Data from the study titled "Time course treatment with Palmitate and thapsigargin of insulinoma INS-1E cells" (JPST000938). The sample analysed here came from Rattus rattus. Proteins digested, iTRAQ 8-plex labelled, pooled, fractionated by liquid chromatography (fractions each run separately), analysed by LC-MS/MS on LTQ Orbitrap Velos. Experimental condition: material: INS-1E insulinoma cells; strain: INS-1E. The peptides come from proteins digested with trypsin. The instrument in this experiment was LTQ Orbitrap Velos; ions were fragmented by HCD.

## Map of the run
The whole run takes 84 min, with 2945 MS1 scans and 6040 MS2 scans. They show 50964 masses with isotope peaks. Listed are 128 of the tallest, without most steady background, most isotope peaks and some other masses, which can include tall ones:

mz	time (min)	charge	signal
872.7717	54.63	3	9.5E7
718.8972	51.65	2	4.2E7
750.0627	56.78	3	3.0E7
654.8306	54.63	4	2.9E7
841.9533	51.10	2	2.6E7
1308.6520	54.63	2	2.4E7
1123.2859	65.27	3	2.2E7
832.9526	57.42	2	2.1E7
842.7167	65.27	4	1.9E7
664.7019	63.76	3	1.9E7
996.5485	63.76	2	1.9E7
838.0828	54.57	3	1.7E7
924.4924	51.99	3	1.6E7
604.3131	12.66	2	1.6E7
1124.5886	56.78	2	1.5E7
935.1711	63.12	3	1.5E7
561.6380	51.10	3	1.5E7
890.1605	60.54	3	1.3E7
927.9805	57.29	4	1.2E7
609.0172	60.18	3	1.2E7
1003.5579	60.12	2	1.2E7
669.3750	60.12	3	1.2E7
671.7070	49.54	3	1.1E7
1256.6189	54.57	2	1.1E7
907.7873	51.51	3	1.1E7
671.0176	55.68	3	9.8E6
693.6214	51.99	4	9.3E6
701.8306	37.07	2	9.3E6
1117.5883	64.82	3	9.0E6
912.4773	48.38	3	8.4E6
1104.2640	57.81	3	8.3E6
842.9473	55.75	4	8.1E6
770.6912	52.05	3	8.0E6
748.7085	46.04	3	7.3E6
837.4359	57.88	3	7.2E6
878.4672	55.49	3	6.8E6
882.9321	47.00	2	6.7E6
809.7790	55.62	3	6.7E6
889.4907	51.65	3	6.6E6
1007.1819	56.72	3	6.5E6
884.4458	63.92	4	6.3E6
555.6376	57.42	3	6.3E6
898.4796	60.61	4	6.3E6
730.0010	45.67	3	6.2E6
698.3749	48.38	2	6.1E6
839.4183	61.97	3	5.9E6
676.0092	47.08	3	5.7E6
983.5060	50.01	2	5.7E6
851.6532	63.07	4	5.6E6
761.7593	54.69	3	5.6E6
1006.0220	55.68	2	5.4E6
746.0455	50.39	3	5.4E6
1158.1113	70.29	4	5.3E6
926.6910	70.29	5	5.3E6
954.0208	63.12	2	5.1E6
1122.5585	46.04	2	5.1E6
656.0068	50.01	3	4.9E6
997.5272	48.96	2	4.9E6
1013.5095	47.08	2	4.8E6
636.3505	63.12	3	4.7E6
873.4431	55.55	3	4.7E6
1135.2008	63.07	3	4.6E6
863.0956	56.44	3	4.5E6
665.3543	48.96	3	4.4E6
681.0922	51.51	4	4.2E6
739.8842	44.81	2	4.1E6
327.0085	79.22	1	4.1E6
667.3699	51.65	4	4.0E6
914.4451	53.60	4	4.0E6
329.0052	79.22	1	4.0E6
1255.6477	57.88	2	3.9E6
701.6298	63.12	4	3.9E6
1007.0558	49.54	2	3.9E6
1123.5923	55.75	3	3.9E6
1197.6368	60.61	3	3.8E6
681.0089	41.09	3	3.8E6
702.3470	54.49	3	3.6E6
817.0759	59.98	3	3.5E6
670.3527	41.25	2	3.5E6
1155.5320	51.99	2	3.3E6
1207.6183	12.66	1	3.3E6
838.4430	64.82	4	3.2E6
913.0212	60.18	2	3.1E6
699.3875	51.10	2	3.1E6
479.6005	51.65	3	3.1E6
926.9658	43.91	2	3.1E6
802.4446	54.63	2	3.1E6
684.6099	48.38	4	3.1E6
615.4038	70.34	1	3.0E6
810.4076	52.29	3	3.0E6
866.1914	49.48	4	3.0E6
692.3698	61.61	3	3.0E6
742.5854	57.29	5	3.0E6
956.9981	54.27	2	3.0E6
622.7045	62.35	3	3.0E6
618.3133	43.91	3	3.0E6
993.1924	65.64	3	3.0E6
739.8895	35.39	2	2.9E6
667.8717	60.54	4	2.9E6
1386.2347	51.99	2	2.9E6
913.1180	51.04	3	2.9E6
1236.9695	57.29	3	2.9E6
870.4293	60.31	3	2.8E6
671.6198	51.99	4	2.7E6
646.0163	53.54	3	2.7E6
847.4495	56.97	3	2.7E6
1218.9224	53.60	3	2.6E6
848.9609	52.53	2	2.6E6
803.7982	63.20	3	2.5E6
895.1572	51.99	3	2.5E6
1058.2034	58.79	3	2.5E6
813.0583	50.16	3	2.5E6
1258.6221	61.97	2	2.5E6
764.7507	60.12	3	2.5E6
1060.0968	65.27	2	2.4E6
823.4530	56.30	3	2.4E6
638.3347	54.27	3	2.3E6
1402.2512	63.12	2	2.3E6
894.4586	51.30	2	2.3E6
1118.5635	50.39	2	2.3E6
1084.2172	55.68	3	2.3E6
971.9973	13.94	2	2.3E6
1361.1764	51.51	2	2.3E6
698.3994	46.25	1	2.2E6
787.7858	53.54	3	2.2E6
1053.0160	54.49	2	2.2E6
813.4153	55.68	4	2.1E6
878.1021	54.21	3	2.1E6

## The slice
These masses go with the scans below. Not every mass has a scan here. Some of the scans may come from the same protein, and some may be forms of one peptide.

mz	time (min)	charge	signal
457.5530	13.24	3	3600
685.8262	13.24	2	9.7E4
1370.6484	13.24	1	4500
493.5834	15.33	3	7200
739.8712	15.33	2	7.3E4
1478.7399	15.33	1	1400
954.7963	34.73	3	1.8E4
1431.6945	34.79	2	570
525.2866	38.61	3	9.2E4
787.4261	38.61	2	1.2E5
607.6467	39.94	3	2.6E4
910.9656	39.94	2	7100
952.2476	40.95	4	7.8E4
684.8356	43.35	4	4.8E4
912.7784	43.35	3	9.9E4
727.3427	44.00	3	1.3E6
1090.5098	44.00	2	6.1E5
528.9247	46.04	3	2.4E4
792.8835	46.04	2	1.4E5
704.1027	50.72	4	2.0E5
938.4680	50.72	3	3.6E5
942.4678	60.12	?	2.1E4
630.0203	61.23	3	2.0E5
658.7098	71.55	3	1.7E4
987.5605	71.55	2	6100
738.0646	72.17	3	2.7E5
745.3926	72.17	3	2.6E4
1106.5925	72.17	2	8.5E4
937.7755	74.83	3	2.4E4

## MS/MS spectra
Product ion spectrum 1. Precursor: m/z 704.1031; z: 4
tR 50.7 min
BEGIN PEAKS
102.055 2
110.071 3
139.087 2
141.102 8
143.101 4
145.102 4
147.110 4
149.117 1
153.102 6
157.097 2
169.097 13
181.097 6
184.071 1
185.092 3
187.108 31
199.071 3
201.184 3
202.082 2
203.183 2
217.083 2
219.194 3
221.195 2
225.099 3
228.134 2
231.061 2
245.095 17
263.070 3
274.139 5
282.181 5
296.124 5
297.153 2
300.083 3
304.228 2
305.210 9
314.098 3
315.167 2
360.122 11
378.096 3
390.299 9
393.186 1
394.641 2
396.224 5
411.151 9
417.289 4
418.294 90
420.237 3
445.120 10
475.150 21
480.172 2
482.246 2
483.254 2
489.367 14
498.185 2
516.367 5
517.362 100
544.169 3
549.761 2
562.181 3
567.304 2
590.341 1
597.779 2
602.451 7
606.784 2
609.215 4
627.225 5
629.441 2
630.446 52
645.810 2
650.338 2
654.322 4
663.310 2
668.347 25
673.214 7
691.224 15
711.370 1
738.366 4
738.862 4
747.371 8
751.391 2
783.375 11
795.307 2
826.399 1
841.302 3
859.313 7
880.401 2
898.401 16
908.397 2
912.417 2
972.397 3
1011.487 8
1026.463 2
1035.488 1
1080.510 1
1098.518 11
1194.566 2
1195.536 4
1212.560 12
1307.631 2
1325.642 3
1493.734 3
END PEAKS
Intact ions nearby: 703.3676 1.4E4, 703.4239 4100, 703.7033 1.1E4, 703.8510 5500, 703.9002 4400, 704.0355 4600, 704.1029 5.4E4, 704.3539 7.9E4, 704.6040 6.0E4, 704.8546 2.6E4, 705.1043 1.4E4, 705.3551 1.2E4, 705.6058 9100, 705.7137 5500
First choice: [+304.2054]-LVLPM[+15.9949]DDSEPALNSLDDTRHSPA (confidence 99%)
From: Sodium/hydrogen exchanger 6 (Slc9a6, D3ZJ86, Rattus norvegicus)
Matched peaks:
* 187.108 = y2
* 274.139 = y3
* 567.304 = y5
* 668.347 = y6
* 783.375 = y7
* 898.401 = y8
* 1011.487 = y9
* 1098.518 = y10
* 549.761 = y10^2
* 1212.560 = y11
* 606.784 = y11^2
* 1325.642 = y12
* 1493.734 = y14
* 747.371 = y14^2
* 418.294 = b1
* 517.362 = b2
* 630.446 = b3
* 169.097 = y2-H2O
* 393.186 = y4-H2O
* 650.338 = y6-H2O
* 1080.510 = y10-H2O
* 1195.536 = y11-NH3
* 597.779 = y11-H2O^2
* 1307.631 = y12-H2O
* 654.322 = y12-H2O^2
* 738.366 = y14-H2O^2
* 738.862 = y14-NH3^2
* 390.299 = a1
* 489.367 = a2
* 602.451 = a3
* 157.097 = internal-SP-CO
* 184.071 = internal-NS-H2O
* 185.092 = internal-SP
* 199.071 = internal-SE-H2O
* 202.082 = internal-NS
* 217.083 = internal-SE
* 225.099 = internal-HS
* 228.134 = internal-LN
* 231.061 = internal-DD
* 245.095 = internal-PM[+15.9949]
* 263.070 = internal-M[+15.9949]D
* 282.181 = internal-PAL
* 297.153 = internal-LNS-H2O
* 315.167 = internal-LNS
* 360.122 = internal-PM[+15.9949]D
* 378.096 = internal-M[+15.9949]DD
* 396.224 = internal-PALN
* 475.150 = internal-PM[+15.9949]DD
* 482.246 = internal-TRHS
* 483.254 = internal-PALNS
* 562.181 = internal-PM[+15.9949]DDS
* 691.224 = internal-PM[+15.9949]DDSE
* 102.055 = imm E
* 110.071 = imm H
* 305.210 = whole tag

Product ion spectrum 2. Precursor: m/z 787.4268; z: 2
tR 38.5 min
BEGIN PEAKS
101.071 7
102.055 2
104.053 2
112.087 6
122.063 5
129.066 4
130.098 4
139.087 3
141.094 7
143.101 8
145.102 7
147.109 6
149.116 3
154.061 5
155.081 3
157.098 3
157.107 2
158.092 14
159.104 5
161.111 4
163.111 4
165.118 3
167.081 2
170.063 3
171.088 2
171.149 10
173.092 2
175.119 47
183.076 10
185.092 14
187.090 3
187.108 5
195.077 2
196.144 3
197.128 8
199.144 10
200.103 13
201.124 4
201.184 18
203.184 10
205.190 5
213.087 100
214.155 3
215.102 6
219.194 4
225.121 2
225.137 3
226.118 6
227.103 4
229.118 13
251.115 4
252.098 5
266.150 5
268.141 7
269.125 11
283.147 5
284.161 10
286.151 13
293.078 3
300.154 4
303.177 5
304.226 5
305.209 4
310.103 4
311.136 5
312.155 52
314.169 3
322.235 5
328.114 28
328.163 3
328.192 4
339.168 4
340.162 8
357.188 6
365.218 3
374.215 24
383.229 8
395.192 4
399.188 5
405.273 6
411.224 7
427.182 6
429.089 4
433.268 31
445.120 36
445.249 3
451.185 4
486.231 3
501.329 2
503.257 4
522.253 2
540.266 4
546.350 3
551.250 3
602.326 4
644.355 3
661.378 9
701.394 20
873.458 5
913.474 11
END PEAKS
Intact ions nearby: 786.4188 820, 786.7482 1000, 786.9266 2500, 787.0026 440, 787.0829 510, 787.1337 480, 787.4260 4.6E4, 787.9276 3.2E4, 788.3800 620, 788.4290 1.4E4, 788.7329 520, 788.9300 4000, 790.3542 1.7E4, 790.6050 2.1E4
First choice: [+304.2054]-QIDPDVVEAQR (confidence 99%)
From: Deubiquitinating protein VCPIP1 (Vcpip1, Q8CF97, Rattus norvegicus)
Matched peaks:
* 175.119 = y1
* 303.177 = y2
* 374.215 = y3
* 503.257 = y4
* 602.326 = y5
* 701.394 = y6
* 913.474 = y8
* 433.268 = b1
* 546.350 = b2
* 661.378 = b3
* 873.458 = b5
* 157.107 = y1-H2O
* 158.092 = y1-NH3
* 286.151 = y2-NH3
* 357.188 = y3-NH3
* 486.231 = y4-NH3
* 644.355 = b3-NH3
* 405.273 = a1
* 300.154 = internal-VEA
* 312.155 = internal-PDV
* 314.169 = internal-DVV
* 328.114 = internal-DPD
* 328.192 = internal-VVE
* 411.224 = internal-PDVV
* 427.182 = internal-DPDV
* 540.266 = internal-PDVVE
* 101.071 = imm Q
* 102.055 = imm E
* 112.087 = imm R-NH3
* 305.209 = whole tag

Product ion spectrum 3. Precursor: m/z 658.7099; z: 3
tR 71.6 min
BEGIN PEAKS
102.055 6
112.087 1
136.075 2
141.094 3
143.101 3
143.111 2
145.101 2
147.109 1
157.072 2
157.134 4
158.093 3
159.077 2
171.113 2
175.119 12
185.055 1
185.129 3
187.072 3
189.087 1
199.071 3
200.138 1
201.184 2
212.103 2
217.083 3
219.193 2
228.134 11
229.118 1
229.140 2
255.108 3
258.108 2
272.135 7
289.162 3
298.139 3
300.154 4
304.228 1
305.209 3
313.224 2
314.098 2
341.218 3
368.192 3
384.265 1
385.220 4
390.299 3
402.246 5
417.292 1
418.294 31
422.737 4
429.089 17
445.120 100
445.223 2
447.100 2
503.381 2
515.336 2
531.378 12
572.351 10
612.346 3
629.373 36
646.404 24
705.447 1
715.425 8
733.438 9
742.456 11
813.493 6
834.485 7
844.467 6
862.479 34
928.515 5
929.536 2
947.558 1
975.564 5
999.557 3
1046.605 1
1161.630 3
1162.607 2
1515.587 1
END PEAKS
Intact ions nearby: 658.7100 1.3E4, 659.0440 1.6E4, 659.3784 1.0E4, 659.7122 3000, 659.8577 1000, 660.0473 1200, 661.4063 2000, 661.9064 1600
First choice: [+304.2054]-LLDSELADALGGLLNR (confidence 99%)
From: Methionine--tRNA ligase, mitochondrial (Mars2, D4A9V7, Rattus norvegicus)
Matched peaks:
* 175.119 = y1
* 289.162 = y2
* 402.246 = y3
* 515.336 = y4
* 572.351 = y5
* 629.373 = y6
* 742.456 = y7
* 813.493 = y8
* 928.515 = y9
* 999.557 = y10
* 418.294 = b1
* 531.378 = b2
* 646.404 = b3
* 733.438 = b4
* 862.479 = b5
* 975.564 = b6
* 1046.605 = b7
* 1161.630 = b8
* 158.093 = y1-NH3
* 272.135 = y2-NH3
* 385.220 = y3-NH3
* 612.346 = y6-NH3
* 715.425 = b4-H2O
* 844.467 = b5-H2O
* 390.299 = a1
* 503.381 = a2
* 705.447 = a4
* 834.485 = a5
* 947.558 = a6
* 157.134 = internal-LA-CO
* 159.077 = internal-AD-CO
* 171.113 = internal-LG
* 185.129 = internal-LA
* 187.072 = internal-AD
* 189.087 = internal-SE-CO
* 199.071 = internal-SE-H2O
* 200.138 = internal-LN-CO
* 217.083 = internal-SE
* 228.134 = internal-LN
* 229.118 = internal-LD
* 258.108 = internal-ADA
* 300.154 = internal-LAD
* 341.218 = internal-LLN
* 102.055 = imm E
* 112.087 = imm R-NH3
* 305.209 = whole tag
* 229.140 = internal-LN isotope

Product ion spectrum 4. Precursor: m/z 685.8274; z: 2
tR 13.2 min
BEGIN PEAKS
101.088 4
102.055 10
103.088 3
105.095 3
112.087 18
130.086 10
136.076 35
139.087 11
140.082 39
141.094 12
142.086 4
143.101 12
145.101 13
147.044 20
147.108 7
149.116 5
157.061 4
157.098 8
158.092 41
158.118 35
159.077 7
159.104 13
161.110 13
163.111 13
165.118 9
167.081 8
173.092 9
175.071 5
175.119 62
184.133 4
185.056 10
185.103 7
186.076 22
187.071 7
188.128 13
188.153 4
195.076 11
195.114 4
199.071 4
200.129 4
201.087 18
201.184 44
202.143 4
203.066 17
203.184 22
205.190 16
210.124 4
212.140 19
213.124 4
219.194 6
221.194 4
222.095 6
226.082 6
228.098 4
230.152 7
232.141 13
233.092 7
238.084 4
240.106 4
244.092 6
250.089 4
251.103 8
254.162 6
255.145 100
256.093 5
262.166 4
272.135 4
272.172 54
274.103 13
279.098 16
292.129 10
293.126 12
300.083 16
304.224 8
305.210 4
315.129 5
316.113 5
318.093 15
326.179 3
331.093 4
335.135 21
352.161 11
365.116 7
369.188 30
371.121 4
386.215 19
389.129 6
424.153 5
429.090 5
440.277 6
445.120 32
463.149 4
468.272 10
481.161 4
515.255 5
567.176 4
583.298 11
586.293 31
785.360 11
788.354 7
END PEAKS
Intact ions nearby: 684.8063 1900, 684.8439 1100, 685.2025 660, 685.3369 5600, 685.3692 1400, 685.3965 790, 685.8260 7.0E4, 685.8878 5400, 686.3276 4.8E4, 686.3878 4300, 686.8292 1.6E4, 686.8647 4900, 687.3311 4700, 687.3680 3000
First choice: [+304.2054]-YDSDAENPR (confidence 99%)
From: Class I histocompatibility antigen, Non-RT1.A alpha-1 chain (RT1-Aw2, P15978, Rattus norvegicus)
Matched peaks:
* 175.119 = y1
* 272.172 = y2
* 386.215 = y3
* 515.255 = y4
* 586.293 = y5
* 788.354 = y7
* 468.272 = b1
* 583.298 = b2
* 785.360 = b4
* 158.092 = y1-NH3
* 254.162 = y2-H2O
* 255.145 = y2-NH3
* 369.188 = y3-NH3
* 440.277 = a1
* 256.093 = internal-SDA-H2O
* 274.103 = internal-SDA
* 300.083 = internal-DSD-H2O
* 315.129 = internal-AEN
* 316.113 = internal-DAE
* 318.093 = internal-DSD
* 389.129 = internal-DSDA
* 102.055 = imm E
* 112.087 = imm R-NH3
* 136.076 = imm Y
* 305.210 = whole tag

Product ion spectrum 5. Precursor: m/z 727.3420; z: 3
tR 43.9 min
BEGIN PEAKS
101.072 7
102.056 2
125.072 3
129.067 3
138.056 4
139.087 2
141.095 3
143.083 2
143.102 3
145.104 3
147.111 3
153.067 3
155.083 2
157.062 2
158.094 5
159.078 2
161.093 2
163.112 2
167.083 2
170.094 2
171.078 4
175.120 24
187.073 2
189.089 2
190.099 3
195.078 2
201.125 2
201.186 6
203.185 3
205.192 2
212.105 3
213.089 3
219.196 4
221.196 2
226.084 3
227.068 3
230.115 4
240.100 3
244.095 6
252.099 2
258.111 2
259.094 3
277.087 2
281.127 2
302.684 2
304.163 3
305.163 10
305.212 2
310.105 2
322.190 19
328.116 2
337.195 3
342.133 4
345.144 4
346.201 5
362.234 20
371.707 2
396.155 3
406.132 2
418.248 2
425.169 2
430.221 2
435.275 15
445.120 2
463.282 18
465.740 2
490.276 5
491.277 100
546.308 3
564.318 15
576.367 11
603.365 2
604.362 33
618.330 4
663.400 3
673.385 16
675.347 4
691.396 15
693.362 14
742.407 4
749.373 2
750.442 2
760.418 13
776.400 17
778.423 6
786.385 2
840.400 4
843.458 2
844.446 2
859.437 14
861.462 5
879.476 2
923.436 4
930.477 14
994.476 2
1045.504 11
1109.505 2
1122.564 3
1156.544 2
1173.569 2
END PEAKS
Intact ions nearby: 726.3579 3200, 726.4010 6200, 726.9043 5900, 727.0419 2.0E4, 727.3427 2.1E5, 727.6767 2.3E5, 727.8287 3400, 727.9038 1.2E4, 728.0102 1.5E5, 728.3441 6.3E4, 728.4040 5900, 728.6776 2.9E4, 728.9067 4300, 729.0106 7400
First choice: [+304.2054]-GEISSTQDAM[+15.9949]M[+15.9949]EEIFR (confidence 99%)
From: Bleomycin hydrolase (Blmh, P70645, Rattus norvegicus)
Matched peaks:
* 175.120 = y1
* 322.190 = y2
* 435.275 = y3
* 564.318 = y4
* 693.362 = y5
* 840.400 = y6
* 362.234 = b1
* 491.277 = b2
* 604.362 = b3
* 691.396 = b4
* 778.423 = b5
* 879.476 = b6
* 1122.564 = b8
* 158.094 = y1-NH3
* 305.163 = y2-NH3
* 418.248 = y3-NH3
* 546.308 = y4-H2O
* 675.347 = y5-H2O
* 776.400 = y6-CH4SO
* 923.436 = y7-CH4SO
* 994.476 = y8-CH4SO
* 1109.505 = y9-CH4SO
* 673.385 = b4-H2O
* 760.418 = b5-H2O
* 861.462 = b6-H2O
* 463.282 = a2
* 576.367 = a3
* 663.400 = a4
* 750.442 = a5
* 159.078 = internal-DA-CO
* 161.093 = internal-ST-CO
* 171.078 = internal-ST-H2O
* 187.073 = internal-DA
* 189.089 = internal-ST
* 201.125 = internal-IS
* 212.105 = internal-TQ-H2O
* 230.115 = internal-TQ
* 244.095 = internal-QD
* 259.094 = internal-EE
* 277.087 = internal-M[+15.9949]E
* 345.144 = internal-TQD
* 406.132 = internal-M[+15.9949]EE
* 101.072 = imm Q
* 102.056 = imm E
* 305.212 = whole tag

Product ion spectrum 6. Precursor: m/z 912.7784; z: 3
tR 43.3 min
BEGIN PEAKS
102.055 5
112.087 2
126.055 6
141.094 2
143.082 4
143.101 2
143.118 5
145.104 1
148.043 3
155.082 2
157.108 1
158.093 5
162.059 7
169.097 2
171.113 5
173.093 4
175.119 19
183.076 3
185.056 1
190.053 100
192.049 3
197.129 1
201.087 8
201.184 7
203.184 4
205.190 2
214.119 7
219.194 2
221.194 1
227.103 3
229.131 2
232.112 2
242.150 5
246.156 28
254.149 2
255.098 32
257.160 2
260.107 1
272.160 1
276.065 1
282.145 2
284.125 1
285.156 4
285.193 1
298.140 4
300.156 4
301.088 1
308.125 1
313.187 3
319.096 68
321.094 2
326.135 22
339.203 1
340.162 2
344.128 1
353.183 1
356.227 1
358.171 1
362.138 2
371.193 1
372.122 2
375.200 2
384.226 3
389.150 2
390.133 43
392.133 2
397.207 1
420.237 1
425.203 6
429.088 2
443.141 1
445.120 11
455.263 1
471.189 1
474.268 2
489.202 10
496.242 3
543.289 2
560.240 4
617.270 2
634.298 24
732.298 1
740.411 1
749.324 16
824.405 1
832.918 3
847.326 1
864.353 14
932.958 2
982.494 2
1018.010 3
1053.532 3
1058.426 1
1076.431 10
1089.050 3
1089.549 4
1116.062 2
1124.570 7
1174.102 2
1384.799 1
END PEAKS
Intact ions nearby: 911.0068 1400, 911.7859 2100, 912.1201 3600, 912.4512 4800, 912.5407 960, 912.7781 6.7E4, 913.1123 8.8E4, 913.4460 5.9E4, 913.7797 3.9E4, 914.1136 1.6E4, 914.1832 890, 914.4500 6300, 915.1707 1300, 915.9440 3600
First choice: [+42.0106]-M[+15.9949]EAVAAAAVAERK[+304.2054]PDDDC[+57.0215]VEAR (confidence 99%)
From: Coiled-coil domain containing 97 (Ccdc97, D4A4L2, Rattus norvegicus)
Matched peaks:
* 175.119 = y1
* 246.156 = y2
* 375.200 = y3
* 474.268 = y4
* 634.298 = y5
* 749.324 = y6
* 864.353 = y7
* 1076.431 = y9
* 832.918 = y11^2
* 932.958 = y13^2
* 982.494 = y14^2
* 1018.010 = y15^2
* 1053.532 = y16^2
* 1089.050 = y17^2
* 1124.570 = y18^2
* 1174.102 = y19^2
* 190.053 = b1
* 319.096 = b2
* 390.133 = b3
* 489.202 = b4
* 560.240 = b5
* 157.108 = y1-H2O
* 158.093 = y1-NH3
* 229.131 = y2-NH3
* 358.171 = y3-NH3
* 617.270 = y5-NH3
* 732.298 = y6-NH3
* 847.326 = y7-NH3
* 1058.426 = y9-H2O
* 824.405 = y11-NH3^2
* 1116.062 = y18-NH3^2
* 255.098 = b2-CH4SO
* 301.088 = b2-H2O
* 326.135 = b3-CH4SO
* 372.122 = b3-H2O
* 425.203 = b4-CH4SO
* 471.189 = b4-H2O
* 496.242 = b5-CH4SO
* 162.059 = a1
* 362.138 = a3
* 143.082 = internal-AA
* 143.118 = internal-AV-CO
* 171.113 = internal-AV
* 173.093 = internal-EA-CO
* 183.076 = internal-EA-H2O
* 201.087 = internal-EA
* 214.119 = internal-AAA
* 232.112 = internal-C[+57.0215]V-CO
* 242.150 = internal-AVA
* 260.107 = internal-C[+57.0215]V
* 276.065 = internal-DC[+57.0215]
* 282.145 = internal-EAV-H2O
* 285.156 = internal-AAAA
* 300.156 = internal-EAV
* 313.187 = internal-AVAA
* 371.193 = internal-EAVA
* 389.150 = internal-C[+57.0215]VE
* 443.141 = internal-PDDD
* 102.055 = imm E
* 112.087 = imm R-NH3
* 1089.549 = y17^2 isotope

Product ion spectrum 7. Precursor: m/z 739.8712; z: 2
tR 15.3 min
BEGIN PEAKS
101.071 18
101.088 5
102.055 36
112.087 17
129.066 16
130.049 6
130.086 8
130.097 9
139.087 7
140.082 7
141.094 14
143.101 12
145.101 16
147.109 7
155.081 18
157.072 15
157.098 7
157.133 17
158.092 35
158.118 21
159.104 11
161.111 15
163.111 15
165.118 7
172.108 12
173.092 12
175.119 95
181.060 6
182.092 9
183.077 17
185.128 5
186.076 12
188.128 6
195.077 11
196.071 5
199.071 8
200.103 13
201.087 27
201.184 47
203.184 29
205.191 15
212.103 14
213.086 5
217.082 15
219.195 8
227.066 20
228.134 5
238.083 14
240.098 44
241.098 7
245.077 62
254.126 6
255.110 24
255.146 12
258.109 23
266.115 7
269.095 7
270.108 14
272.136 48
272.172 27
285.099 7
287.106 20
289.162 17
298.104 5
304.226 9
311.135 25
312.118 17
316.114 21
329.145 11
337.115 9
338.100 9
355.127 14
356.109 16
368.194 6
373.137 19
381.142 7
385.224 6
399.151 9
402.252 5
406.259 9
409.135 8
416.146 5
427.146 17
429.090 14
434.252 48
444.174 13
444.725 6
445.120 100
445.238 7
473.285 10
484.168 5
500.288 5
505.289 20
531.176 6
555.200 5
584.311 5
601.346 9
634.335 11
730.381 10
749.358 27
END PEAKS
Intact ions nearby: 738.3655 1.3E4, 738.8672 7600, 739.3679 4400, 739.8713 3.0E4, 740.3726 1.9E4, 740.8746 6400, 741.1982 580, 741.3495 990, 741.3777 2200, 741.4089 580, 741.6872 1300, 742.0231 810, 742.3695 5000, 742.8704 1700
First choice: [+304.2054]-EAEDEQAINR (confidence 99%)
From: HEAT repeat-containing protein 1 (Heatr1, M0R3U0, Rattus norvegicus)
Matched peaks:
* 175.119 = y1
* 289.162 = y2
* 402.252 = y3
* 473.285 = y4
* 601.346 = y5
* 730.381 = y6
* 434.252 = b1
* 505.289 = b2
* 634.335 = b3
* 749.358 = b4
* 158.092 = y1-NH3
* 272.136 = y2-NH3
* 385.224 = y3-NH3
* 584.311 = y5-NH3
* 406.259 = a1
* 298.104 = internal-AED-H2O
* 311.135 = internal-EQA-H2O
* 316.114 = internal-AED
* 329.145 = internal-EQA
* 355.127 = internal-DEQ-H2O
* 373.137 = internal-DEQ
* 444.174 = internal-DEQA
* 101.071 = imm Q
* 102.055 = imm E
* 112.087 = imm R-NH3

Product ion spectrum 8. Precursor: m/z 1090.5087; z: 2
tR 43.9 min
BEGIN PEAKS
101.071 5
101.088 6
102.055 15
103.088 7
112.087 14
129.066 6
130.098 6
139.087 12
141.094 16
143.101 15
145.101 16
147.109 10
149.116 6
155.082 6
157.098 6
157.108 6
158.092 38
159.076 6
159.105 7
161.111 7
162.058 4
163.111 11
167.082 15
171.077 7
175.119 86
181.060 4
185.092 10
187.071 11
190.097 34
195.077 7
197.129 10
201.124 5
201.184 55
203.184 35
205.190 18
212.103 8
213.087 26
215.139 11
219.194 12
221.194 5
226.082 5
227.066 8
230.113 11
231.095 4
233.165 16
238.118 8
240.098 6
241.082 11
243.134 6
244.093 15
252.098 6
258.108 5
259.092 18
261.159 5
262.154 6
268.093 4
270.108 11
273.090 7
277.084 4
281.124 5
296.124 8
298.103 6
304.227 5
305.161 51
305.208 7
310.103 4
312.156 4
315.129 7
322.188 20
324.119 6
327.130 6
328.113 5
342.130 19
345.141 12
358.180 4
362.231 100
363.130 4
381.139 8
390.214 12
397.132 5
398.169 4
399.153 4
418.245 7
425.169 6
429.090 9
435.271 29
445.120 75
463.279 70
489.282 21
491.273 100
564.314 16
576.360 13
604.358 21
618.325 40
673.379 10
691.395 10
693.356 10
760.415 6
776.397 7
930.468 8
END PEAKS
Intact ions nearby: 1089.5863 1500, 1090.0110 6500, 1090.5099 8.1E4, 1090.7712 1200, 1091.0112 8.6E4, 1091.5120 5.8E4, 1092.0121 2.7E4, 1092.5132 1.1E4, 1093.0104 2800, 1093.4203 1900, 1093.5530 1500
Same neutral mass as scan 5, in a different charge state and at about the same time. Recurring here: that scan's b2, b3, b4, y1, y2, y3, y4 and y5.
First choice: [+304.2054]-GEISSTQDAM[+15.9949]M[+15.9949]EEIFR (confidence 99%)
From: Bleomycin hydrolase (Blmh, P70645, Rattus norvegicus)
Matched peaks:
* 175.119 = y1
* 322.188 = y2
* 435.271 = y3
* 564.314 = y4
* 693.356 = y5
* 362.231 = b1
* 491.273 = b2
* 604.358 = b3
* 691.395 = b4
* 157.108 = y1-H2O
* 158.092 = y1-NH3
* 305.161 = y2-NH3
* 418.245 = y3-NH3
* 776.397 = y6-CH4SO
* 673.379 = b4-H2O
* 760.415 = b5-H2O
* 463.279 = a2
* 576.360 = a3
* 315.129 = internal-QDA
* 327.130 = internal-TQD-H2O
* 345.141 = internal-TQD
* 101.071 = imm Q
* 102.055 = imm E
* 112.087 = imm R-NH3
* 305.208 = whole tag

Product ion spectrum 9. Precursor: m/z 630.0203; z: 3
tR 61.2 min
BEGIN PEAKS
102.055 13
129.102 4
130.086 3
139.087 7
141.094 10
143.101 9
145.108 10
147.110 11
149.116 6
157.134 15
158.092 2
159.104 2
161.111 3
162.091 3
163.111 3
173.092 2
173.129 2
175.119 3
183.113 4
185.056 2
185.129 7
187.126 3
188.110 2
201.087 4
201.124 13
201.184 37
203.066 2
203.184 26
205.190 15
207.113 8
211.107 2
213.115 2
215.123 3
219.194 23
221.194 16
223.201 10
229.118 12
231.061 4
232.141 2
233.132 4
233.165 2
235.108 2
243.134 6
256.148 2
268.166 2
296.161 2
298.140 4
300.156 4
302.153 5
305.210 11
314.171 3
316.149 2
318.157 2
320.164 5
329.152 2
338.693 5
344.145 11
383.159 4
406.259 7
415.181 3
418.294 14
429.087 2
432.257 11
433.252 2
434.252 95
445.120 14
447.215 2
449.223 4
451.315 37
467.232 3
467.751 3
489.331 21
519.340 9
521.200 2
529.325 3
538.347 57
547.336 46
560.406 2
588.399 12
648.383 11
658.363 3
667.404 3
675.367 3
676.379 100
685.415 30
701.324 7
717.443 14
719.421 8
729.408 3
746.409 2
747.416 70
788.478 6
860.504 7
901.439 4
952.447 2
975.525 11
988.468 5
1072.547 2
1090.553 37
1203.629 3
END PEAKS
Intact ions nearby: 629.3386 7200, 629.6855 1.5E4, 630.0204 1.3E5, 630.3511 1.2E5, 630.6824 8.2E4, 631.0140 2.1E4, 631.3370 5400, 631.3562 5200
First choice: [+304.2054]-ELEALDDIFSK[+304.2054] (confidence 99%)
From: Neudesin (Nenf, Q6IUR5, Rattus norvegicus)
Matched peaks:
* 451.315 = y1
* 538.347 = y2
* 685.415 = y3
* 434.252 = b1
* 547.336 = b2
* 676.379 = b3
* 747.416 = b4
* 860.504 = b5
* 975.525 = b6
* 1090.553 = b7
* 1203.629 = b8
* 667.404 = y3-H2O
* 529.325 = b2-H2O
* 658.363 = b3-H2O
* 729.408 = b4-H2O
* 1072.547 = b7-H2O
* 406.259 = a1
* 519.340 = a2
* 648.383 = a3
* 719.421 = a4
* 157.134 = internal-AL-CO
* 173.092 = internal-EA-CO
* 185.129 = internal-AL
* 201.087 = internal-EA
* 201.124 = internal-LD-CO
* 203.066 = internal-DD-CO
* 207.113 = internal-FS-CO
* 229.118 = internal-LD
* 231.061 = internal-DD
* 235.108 = internal-FS
* 243.134 = internal-LE
* 296.161 = internal-LEA-H2O
* 300.156 = internal-ALD
* 314.171 = internal-LEA
* 344.145 = internal-LDD
* 415.181 = internal-ALDD
* 102.055 = imm E
* 305.210 = whole tag

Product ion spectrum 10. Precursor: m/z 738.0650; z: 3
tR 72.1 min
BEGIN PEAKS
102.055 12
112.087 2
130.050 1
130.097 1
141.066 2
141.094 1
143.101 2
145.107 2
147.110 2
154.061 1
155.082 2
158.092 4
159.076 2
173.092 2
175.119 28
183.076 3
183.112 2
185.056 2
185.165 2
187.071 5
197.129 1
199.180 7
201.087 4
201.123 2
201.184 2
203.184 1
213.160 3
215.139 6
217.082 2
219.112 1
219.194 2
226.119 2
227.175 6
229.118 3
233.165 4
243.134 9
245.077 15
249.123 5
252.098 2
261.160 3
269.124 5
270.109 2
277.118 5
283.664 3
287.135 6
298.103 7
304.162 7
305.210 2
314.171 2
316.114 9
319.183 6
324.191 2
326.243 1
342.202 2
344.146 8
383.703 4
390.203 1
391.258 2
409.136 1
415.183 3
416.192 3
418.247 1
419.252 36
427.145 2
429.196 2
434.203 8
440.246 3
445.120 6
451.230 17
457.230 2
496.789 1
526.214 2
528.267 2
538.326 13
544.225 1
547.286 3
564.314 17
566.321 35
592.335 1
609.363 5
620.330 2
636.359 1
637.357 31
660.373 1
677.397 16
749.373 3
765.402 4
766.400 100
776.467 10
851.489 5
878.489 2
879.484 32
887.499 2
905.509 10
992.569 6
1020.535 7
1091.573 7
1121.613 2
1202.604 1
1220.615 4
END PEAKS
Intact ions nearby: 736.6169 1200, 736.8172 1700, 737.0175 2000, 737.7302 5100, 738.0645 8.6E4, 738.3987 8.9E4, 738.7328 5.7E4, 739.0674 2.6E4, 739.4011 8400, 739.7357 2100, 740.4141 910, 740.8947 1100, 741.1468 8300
First choice: [+304.2054]-NFAEIIEADEVLLFER (confidence 99%)
From: Ras-related GTP-binding protein B (RragB, Q63487, Rattus norvegicus)
Matched peaks:
* 175.119 = y1
* 304.162 = y2
* 451.230 = y3
* 226.119 = y3^2
* 564.314 = y4
* 677.397 = y5
* 776.467 = y6
* 905.509 = y7
* 1020.535 = y8
* 1091.573 = y9
* 1220.615 = y10
* 419.252 = b1
* 566.321 = b2
* 637.357 = b3
* 766.400 = b4
* 879.484 = b5
* 992.569 = b6
* 1121.613 = b7
* 158.092 = y1-NH3
* 287.135 = y2-NH3
* 434.203 = y3-NH3
* 547.286 = y4-NH3
* 660.373 = y5-NH3
* 887.499 = y7-H2O
* 1202.604 = y10-H2O
* 620.330 = b3-NH3
* 749.373 = b4-NH3
* 391.258 = a1
* 538.326 = a2
* 609.363 = a3
* 851.489 = a5
* 159.076 = internal-AD-CO
* 173.092 = internal-AE-CO
* 183.076 = internal-AE-H2O
* 185.165 = internal-VL-CO
* 187.071 = internal-AD
* 199.180 = internal-II-CO
* 201.087 = internal-AE
* 201.123 = internal-EV-CO
* 213.160 = internal-VL
* 215.139 = internal-EI-CO
* 217.082 = internal-DE-CO
* 219.112 = internal-FA
* 227.175 = internal-II
* 229.118 = internal-EV
* 233.165 = internal-LF-CO
* 243.134 = internal-EI
* 245.077 = internal-DE
* 249.123 = internal-FE-CO
* 261.160 = internal-LF
* 277.118 = internal-FE
* 298.103 = internal-EAD-H2O
* 314.171 = internal-AEI
* 316.114 = internal-EAD
* 324.191 = internal-EVL-H2O
* 326.243 = internal-VLL
* 342.202 = internal-EVL
* 344.146 = internal-DEV
* 390.203 = internal-LFE
* 415.183 = internal-ADEV
* 429.196 = internal-IEAD
* 457.230 = internal-DEVL
* 102.055 = imm E
* 112.087 = imm R-NH3
* 305.210 = whole tag

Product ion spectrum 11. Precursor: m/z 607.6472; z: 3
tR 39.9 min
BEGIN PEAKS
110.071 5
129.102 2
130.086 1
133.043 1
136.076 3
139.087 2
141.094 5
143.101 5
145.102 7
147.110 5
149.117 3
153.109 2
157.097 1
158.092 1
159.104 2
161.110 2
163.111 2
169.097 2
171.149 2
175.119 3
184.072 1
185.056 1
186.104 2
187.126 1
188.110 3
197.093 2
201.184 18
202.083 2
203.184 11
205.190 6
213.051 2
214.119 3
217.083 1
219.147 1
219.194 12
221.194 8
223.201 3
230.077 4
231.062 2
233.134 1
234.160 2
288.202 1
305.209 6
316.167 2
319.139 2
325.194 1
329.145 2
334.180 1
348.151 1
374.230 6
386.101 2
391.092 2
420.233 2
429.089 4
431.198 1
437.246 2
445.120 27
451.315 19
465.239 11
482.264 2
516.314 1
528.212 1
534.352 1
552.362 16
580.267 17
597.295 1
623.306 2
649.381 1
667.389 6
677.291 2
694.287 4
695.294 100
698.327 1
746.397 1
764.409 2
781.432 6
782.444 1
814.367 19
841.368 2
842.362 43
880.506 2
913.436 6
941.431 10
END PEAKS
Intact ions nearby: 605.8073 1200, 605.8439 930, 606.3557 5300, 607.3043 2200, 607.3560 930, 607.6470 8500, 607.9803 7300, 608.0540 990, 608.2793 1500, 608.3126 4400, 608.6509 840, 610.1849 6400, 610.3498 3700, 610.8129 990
First choice: [+304.2054]-C[+57.0215]DDFVVNDTK[+304.2054] (confidence 99%)
From: ubiquitinyl hydrolase 1 (Usp3, A0ABK0M1L0, Rattus norvegicus)
Matched peaks:
* 451.315 = y1
* 552.362 = y2
* 667.389 = y3
* 781.432 = y4
* 880.506 = y5
* 465.239 = b1
* 580.267 = b2
* 695.294 = b3
* 842.362 = b4
* 941.431 = b5
* 534.352 = y2-H2O
* 649.381 = y3-H2O
* 325.194 = y3-H2O^2
* 764.409 = y4-NH3
* 437.246 = a1
* 814.367 = a4
* 913.436 = a5
* 202.083 = internal-ND-CO
* 214.119 = internal-VN
* 217.083 = internal-DT
* 230.077 = internal-ND
* 231.062 = internal-DD
* 329.145 = internal-VND
* 133.043 = imm C(cam)
* 305.209 = whole tag
* 782.444 = y4 isotope

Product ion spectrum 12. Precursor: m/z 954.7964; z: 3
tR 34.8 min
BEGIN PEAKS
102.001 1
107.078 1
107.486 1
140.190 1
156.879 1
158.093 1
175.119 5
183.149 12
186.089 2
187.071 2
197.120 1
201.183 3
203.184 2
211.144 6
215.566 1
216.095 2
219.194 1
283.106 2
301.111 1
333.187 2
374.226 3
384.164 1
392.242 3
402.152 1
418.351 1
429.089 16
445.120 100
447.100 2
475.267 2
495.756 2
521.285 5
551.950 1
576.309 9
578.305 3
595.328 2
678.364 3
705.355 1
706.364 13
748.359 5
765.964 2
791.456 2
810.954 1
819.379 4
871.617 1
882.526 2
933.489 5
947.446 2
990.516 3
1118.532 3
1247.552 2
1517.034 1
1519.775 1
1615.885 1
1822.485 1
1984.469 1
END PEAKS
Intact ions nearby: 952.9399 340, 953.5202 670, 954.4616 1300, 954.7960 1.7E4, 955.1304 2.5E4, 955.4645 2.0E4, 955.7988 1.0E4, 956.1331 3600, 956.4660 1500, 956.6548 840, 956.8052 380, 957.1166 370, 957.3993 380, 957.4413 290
First choice: [+304.2054]-SEGQLNGETNAPIEGNQAGDTAASAR (confidence 99%)
From: Protein SON (Son, F1MAQ7, Rattus norvegicus)
Matched peaks:
* 175.119 = y1
* 333.187 = y3
* 475.267 = y5
* 576.309 = y6
* 748.359 = y8
* 819.379 = y9
* 947.446 = y10
* 1118.532 = y12
* 1247.552 = y13
* 392.242 = b1
* 521.285 = b2
* 578.305 = b3
* 706.364 = b4
* 933.489 = b6
* 990.516 = b7
* 158.093 = y1-NH3
* 678.364 = a4
* 283.106 = internal-NGE-H2O
* 301.111 = internal-NGE

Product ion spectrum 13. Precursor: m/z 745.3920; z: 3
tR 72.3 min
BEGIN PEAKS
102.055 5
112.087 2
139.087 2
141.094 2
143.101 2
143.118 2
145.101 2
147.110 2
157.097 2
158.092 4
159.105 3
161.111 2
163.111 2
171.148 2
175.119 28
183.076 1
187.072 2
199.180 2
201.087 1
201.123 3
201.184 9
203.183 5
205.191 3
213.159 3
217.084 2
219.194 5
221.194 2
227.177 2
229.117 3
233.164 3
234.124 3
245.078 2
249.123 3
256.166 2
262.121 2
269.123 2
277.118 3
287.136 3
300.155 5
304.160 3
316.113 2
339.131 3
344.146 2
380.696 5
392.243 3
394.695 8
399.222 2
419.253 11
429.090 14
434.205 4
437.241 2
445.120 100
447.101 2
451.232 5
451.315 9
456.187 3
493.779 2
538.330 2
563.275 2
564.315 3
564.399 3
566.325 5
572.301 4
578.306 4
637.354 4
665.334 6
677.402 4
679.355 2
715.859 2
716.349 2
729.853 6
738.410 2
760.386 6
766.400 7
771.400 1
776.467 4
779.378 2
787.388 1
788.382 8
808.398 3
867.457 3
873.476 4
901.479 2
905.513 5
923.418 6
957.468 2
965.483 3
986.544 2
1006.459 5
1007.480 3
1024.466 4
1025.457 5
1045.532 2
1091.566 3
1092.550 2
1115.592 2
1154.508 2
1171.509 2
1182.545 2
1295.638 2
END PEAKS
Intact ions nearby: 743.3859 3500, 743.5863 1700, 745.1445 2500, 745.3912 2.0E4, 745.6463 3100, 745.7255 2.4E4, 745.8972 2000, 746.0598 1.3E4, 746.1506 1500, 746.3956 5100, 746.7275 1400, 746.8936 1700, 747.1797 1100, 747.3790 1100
Compared with scan 10, the neutral mass is about 21.98 Da heavier. Shared peaks include scan 10's y1, y2, y3, y4, y5, y6, y7 and y9. Moved by the same mass: scan 10's b4 to 788.382, b5 to 901.479.
First choice: [+304.2054]-NFAEIIEADEVLLFER + a sodium ion in place of a proton (+21.982 Da) (site open) (confidence 90%)
From: Ras-related GTP-binding protein B (RragB, Q63487, Rattus norvegicus)
Matched peaks:
* 175.119 = y1
* 304.160 = y2
* 451.232 = y3
* 564.315 = y4
* 677.402 = y5
* 776.467 = y6
* 905.513 = y7
* 1091.566 = y9
* 419.253 = b1
* 566.325 = b2
* 637.354 = b3
* 788.382 = b4
* 901.479 = b5
* 158.092 = y1-NH3
* 287.136 = y2-NH3
* 434.205 = y3-NH3
* 538.330 = a2
* 760.386 = a4
* 873.476 = a5
* 316.113 = internal-EAD
* 344.146 = internal-DEV
* 102.055 = imm E
* 112.087 = imm R-NH3

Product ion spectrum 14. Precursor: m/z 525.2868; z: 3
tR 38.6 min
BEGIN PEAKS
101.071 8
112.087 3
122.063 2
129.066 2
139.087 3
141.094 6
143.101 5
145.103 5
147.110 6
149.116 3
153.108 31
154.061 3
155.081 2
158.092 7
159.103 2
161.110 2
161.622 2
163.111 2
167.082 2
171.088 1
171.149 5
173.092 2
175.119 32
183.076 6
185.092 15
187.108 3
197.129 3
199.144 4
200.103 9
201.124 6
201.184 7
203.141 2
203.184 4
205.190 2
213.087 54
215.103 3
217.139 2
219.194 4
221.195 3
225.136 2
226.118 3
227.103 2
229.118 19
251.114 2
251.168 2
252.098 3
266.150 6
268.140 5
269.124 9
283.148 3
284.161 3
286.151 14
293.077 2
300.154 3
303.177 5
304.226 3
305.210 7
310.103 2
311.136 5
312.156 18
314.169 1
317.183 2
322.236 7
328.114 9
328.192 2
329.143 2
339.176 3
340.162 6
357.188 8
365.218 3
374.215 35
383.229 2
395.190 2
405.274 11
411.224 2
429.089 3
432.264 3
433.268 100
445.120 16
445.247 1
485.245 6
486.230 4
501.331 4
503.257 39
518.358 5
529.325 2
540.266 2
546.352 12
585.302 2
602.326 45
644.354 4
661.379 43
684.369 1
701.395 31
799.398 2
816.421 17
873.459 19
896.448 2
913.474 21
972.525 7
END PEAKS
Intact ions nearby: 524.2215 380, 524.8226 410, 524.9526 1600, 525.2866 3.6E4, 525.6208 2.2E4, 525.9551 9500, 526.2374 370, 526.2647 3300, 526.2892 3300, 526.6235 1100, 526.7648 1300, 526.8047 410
Same neutral mass as scan 2, in a different charge state and at about the same time. Recurring here: scan 2's b5, y1, y2, y3, y4, y5, y6 and y8.
First choice: [+304.2054]-QIDPDVVEAQR (confidence 99%)
From: Deubiquitinating protein VCPIP1 (Vcpip1, Q8CF97, Rattus norvegicus)
Matched peaks:
* 175.119 = y1
* 303.177 = y2
* 374.215 = y3
* 503.257 = y4
* 602.326 = y5
* 701.395 = y6
* 816.421 = y7
* 913.474 = y8
* 433.268 = b1
* 546.352 = b2
* 661.379 = b3
* 873.459 = b5
* 972.525 = b6
* 158.092 = y1-NH3
* 286.151 = y2-NH3
* 357.188 = y3-NH3
* 485.245 = y4-H2O
* 486.230 = y4-NH3
* 585.302 = y5-NH3
* 684.369 = y6-NH3
* 799.398 = y7-NH3
* 896.448 = y8-NH3
* 529.325 = b2-NH3
* 644.354 = b3-NH3
* 405.274 = a1
* 518.358 = a2
* 171.149 = internal-VV-CO
* 185.092 = internal-DP-CO
* 187.108 = internal-DV-CO
* 199.144 = internal-VV
* 200.103 = internal-AQ
* 201.124 = internal-ID-CO
* 213.087 = internal-DP
* 215.103 = internal-DV
* 229.118 = internal-ID
* 300.154 = internal-VEA
* 311.136 = internal-EAQ-H2O
* 312.156 = internal-PDV
* 314.169 = internal-DVV
* 328.114 = internal-DPD
* 328.192 = internal-VVE
* 329.143 = internal-EAQ
* 411.224 = internal-PDVV
* 540.266 = internal-PDVVE
* 101.071 = imm Q
* 112.087 = imm R-NH3
* 305.210 = whole tag

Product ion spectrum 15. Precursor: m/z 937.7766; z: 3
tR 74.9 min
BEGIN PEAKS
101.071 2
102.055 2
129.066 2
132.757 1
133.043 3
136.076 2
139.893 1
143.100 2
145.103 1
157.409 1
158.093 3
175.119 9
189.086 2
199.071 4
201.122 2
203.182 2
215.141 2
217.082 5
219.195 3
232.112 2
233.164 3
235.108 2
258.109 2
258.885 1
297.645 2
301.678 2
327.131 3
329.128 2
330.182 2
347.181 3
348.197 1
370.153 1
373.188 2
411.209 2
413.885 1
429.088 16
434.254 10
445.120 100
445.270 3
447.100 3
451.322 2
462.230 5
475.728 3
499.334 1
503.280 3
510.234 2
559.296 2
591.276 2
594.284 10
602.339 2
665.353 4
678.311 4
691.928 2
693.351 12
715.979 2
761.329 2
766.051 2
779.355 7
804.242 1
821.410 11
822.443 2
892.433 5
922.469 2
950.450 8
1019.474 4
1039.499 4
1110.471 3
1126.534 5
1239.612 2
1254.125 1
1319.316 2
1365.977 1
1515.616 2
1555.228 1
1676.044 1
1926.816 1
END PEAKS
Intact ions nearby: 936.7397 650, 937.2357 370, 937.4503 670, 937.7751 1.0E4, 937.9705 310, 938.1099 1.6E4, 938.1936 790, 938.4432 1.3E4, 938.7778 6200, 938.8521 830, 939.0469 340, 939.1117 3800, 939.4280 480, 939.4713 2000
First choice: [+304.2054]-EC[+57.0215]VQEC[+57.0215]VSEFISFITSEASER (confidence 99%)
From: Nuclear transcription factor Y subunit beta (Nfyb, P63140, Rattus norvegicus)
Matched peaks:
* 175.119 = y1
* 462.230 = y4
* 591.276 = y5
* 678.311 = y6
* 779.355 = y7
* 892.433 = y8
* 1039.499 = y9
* 1126.534 = y10
* 1239.612 = y11
* 434.254 = b1
* 594.284 = b2
* 693.351 = b3
* 821.410 = b4
* 950.450 = b5
* 1110.471 = b6
* 158.093 = y1-NH3
* 373.188 = y3-H2O
* 761.329 = y7-H2O
* 665.353 = a3
* 922.469 = a5
* 101.071 = imm Q
* 102.055 = imm E
* 133.043 = imm C(cam)

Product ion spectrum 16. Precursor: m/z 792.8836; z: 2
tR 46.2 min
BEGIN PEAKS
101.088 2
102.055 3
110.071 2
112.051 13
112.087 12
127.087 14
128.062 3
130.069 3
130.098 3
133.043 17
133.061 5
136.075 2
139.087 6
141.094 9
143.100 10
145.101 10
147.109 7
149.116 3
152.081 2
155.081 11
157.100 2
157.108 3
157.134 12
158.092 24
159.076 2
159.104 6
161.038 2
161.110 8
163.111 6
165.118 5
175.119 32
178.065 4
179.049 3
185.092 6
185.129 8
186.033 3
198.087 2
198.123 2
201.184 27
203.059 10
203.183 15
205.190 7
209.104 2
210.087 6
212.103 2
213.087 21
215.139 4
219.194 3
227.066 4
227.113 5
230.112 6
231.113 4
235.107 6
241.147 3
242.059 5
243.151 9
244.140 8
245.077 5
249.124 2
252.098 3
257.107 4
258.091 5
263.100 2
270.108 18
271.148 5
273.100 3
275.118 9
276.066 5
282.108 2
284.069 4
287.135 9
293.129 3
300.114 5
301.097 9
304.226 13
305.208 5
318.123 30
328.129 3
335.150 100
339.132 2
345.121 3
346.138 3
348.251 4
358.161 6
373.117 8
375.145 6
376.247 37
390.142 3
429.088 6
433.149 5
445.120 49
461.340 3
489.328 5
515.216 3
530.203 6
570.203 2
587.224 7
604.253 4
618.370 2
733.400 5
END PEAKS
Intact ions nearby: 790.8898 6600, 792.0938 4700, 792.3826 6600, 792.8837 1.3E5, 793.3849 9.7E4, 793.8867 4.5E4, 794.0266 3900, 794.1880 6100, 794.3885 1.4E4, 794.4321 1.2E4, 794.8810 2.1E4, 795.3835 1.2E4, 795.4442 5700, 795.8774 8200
First choice: [+304.2054]-ALEDFTGPDC[+57.0215]R (confidence 99%)
From: MIA SH3 domain ER export factor 3 (Mia3, A0ABK0LMS4, Rattus norvegicus)
Matched peaks:
* 175.119 = y1
* 335.150 = y2
* 604.253 = y5
* 376.247 = b1
* 489.328 = b2
* 618.370 = b3
* 733.400 = b4
* 157.108 = y1-H2O
* 158.092 = y1-NH3
* 318.123 = y2-NH3
* 433.149 = y3-NH3
* 530.203 = y4-NH3
* 587.224 = y5-NH3
* 348.251 = a1
* 461.340 = a2
* 270.108 = internal-GPD
* 358.161 = internal-LED
* 373.117 = internal-PDC[+57.0215]
* 102.055 = imm E
* 112.087 = imm R-NH3
* 133.043 = imm C(cam)
* 305.208 = whole tag

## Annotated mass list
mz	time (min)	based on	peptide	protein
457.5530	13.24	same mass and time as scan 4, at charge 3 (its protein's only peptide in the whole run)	[+304.2054]-YDSDAENPR	RT1-Aw2 (rests on one peptide)
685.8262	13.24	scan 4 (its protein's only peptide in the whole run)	[+304.2054]-YDSDAENPR	RT1-Aw2 (rests on one peptide)
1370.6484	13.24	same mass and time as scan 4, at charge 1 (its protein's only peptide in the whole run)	[+304.2054]-YDSDAENPR	RT1-Aw2 (rests on one peptide)
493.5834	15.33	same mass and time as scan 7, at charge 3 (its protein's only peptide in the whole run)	[+304.2054]-EAEDEQAINR	Heatr1 (rests on one peptide)
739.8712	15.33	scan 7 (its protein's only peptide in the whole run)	[+304.2054]-EAEDEQAINR	Heatr1 (rests on one peptide)
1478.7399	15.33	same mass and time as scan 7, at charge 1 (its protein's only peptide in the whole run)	[+304.2054]-EAEDEQAINR	Heatr1 (rests on one peptide)
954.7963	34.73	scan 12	[+304.2054]-SEGQLNGETNAPIEGNQAGDTAASAR	Son
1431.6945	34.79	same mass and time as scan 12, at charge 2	[+304.2054]-SEGQLNGETNAPIEGNQAGDTAASAR	Son
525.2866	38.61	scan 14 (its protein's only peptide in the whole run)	[+304.2054]-QIDPDVVEAQR	Vcpip1 (rests on one peptide)
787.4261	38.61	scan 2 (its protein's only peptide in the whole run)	[+304.2054]-QIDPDVVEAQR	Vcpip1 (rests on one peptide)
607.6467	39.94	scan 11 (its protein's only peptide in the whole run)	[+304.2054]-C[+57.0215]DDFVVNDTK[+304.2054]	Usp3 (rests on one peptide)
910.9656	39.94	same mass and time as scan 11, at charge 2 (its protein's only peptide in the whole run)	[+304.2054]-C[+57.0215]DDFVVNDTK[+304.2054]	Usp3 (rests on one peptide)
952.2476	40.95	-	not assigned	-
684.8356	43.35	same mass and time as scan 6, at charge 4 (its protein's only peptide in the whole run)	[+42.0106]-M[+15.9949]EAVAAAAVAERK[+304.2054]PDDDC[+57.0215]VEAR	Ccdc97 (rests on one peptide)
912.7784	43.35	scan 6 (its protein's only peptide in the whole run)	[+42.0106]-M[+15.9949]EAVAAAAVAERK[+304.2054]PDDDC[+57.0215]VEAR	Ccdc97 (rests on one peptide)
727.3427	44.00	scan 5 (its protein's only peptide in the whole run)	[+304.2054]-GEISSTQDAM[+15.9949]M[+15.9949]EEIFR	Blmh (rests on one peptide)
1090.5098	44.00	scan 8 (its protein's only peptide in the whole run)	[+304.2054]-GEISSTQDAM[+15.9949]M[+15.9949]EEIFR	Blmh (rests on one peptide)
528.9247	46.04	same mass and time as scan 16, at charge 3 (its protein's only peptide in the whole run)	[+304.2054]-ALEDFTGPDC[+57.0215]R	Mia3 (rests on one peptide)
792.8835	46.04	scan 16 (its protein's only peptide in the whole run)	[+304.2054]-ALEDFTGPDC[+57.0215]R	Mia3 (rests on one peptide)
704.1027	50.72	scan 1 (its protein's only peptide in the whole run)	[+304.2054]-LVLPM[+15.9949]DDSEPALNSLDDTRHSPA	Slc9a6 (rests on one peptide)
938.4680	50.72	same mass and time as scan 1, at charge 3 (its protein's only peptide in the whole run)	[+304.2054]-LVLPM[+15.9949]DDSEPALNSLDDTRHSPA	Slc9a6 (rests on one peptide)
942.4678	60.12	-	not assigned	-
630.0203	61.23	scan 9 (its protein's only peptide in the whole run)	[+304.2054]-ELEALDDIFSK[+304.2054]	Nenf (rests on one peptide)
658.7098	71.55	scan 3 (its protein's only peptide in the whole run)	[+304.2054]-LLDSELADALGGLLNR	Mars2 (rests on one peptide)
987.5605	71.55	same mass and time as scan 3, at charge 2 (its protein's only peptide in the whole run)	[+304.2054]-LLDSELADALGGLLNR	Mars2 (rests on one peptide)
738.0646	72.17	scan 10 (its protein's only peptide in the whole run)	[+304.2054]-NFAEIIEADEVLLFER	RragB (rests on one peptide)
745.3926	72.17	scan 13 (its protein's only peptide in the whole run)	[+304.2054]-NFAEIIEADEVLLFER, carrying a sodium ion in place of a proton (+21.982 Da) at an undetermined site	RragB (rests on one peptide)
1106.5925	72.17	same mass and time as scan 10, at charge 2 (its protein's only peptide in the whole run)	[+304.2054]-NFAEIIEADEVLLFER	RragB (rests on one peptide)
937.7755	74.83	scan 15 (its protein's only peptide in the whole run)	[+304.2054]-EC[+57.0215]VQEC[+57.0215]VSEFISFITSEASER	Nfyb (rests on one peptide)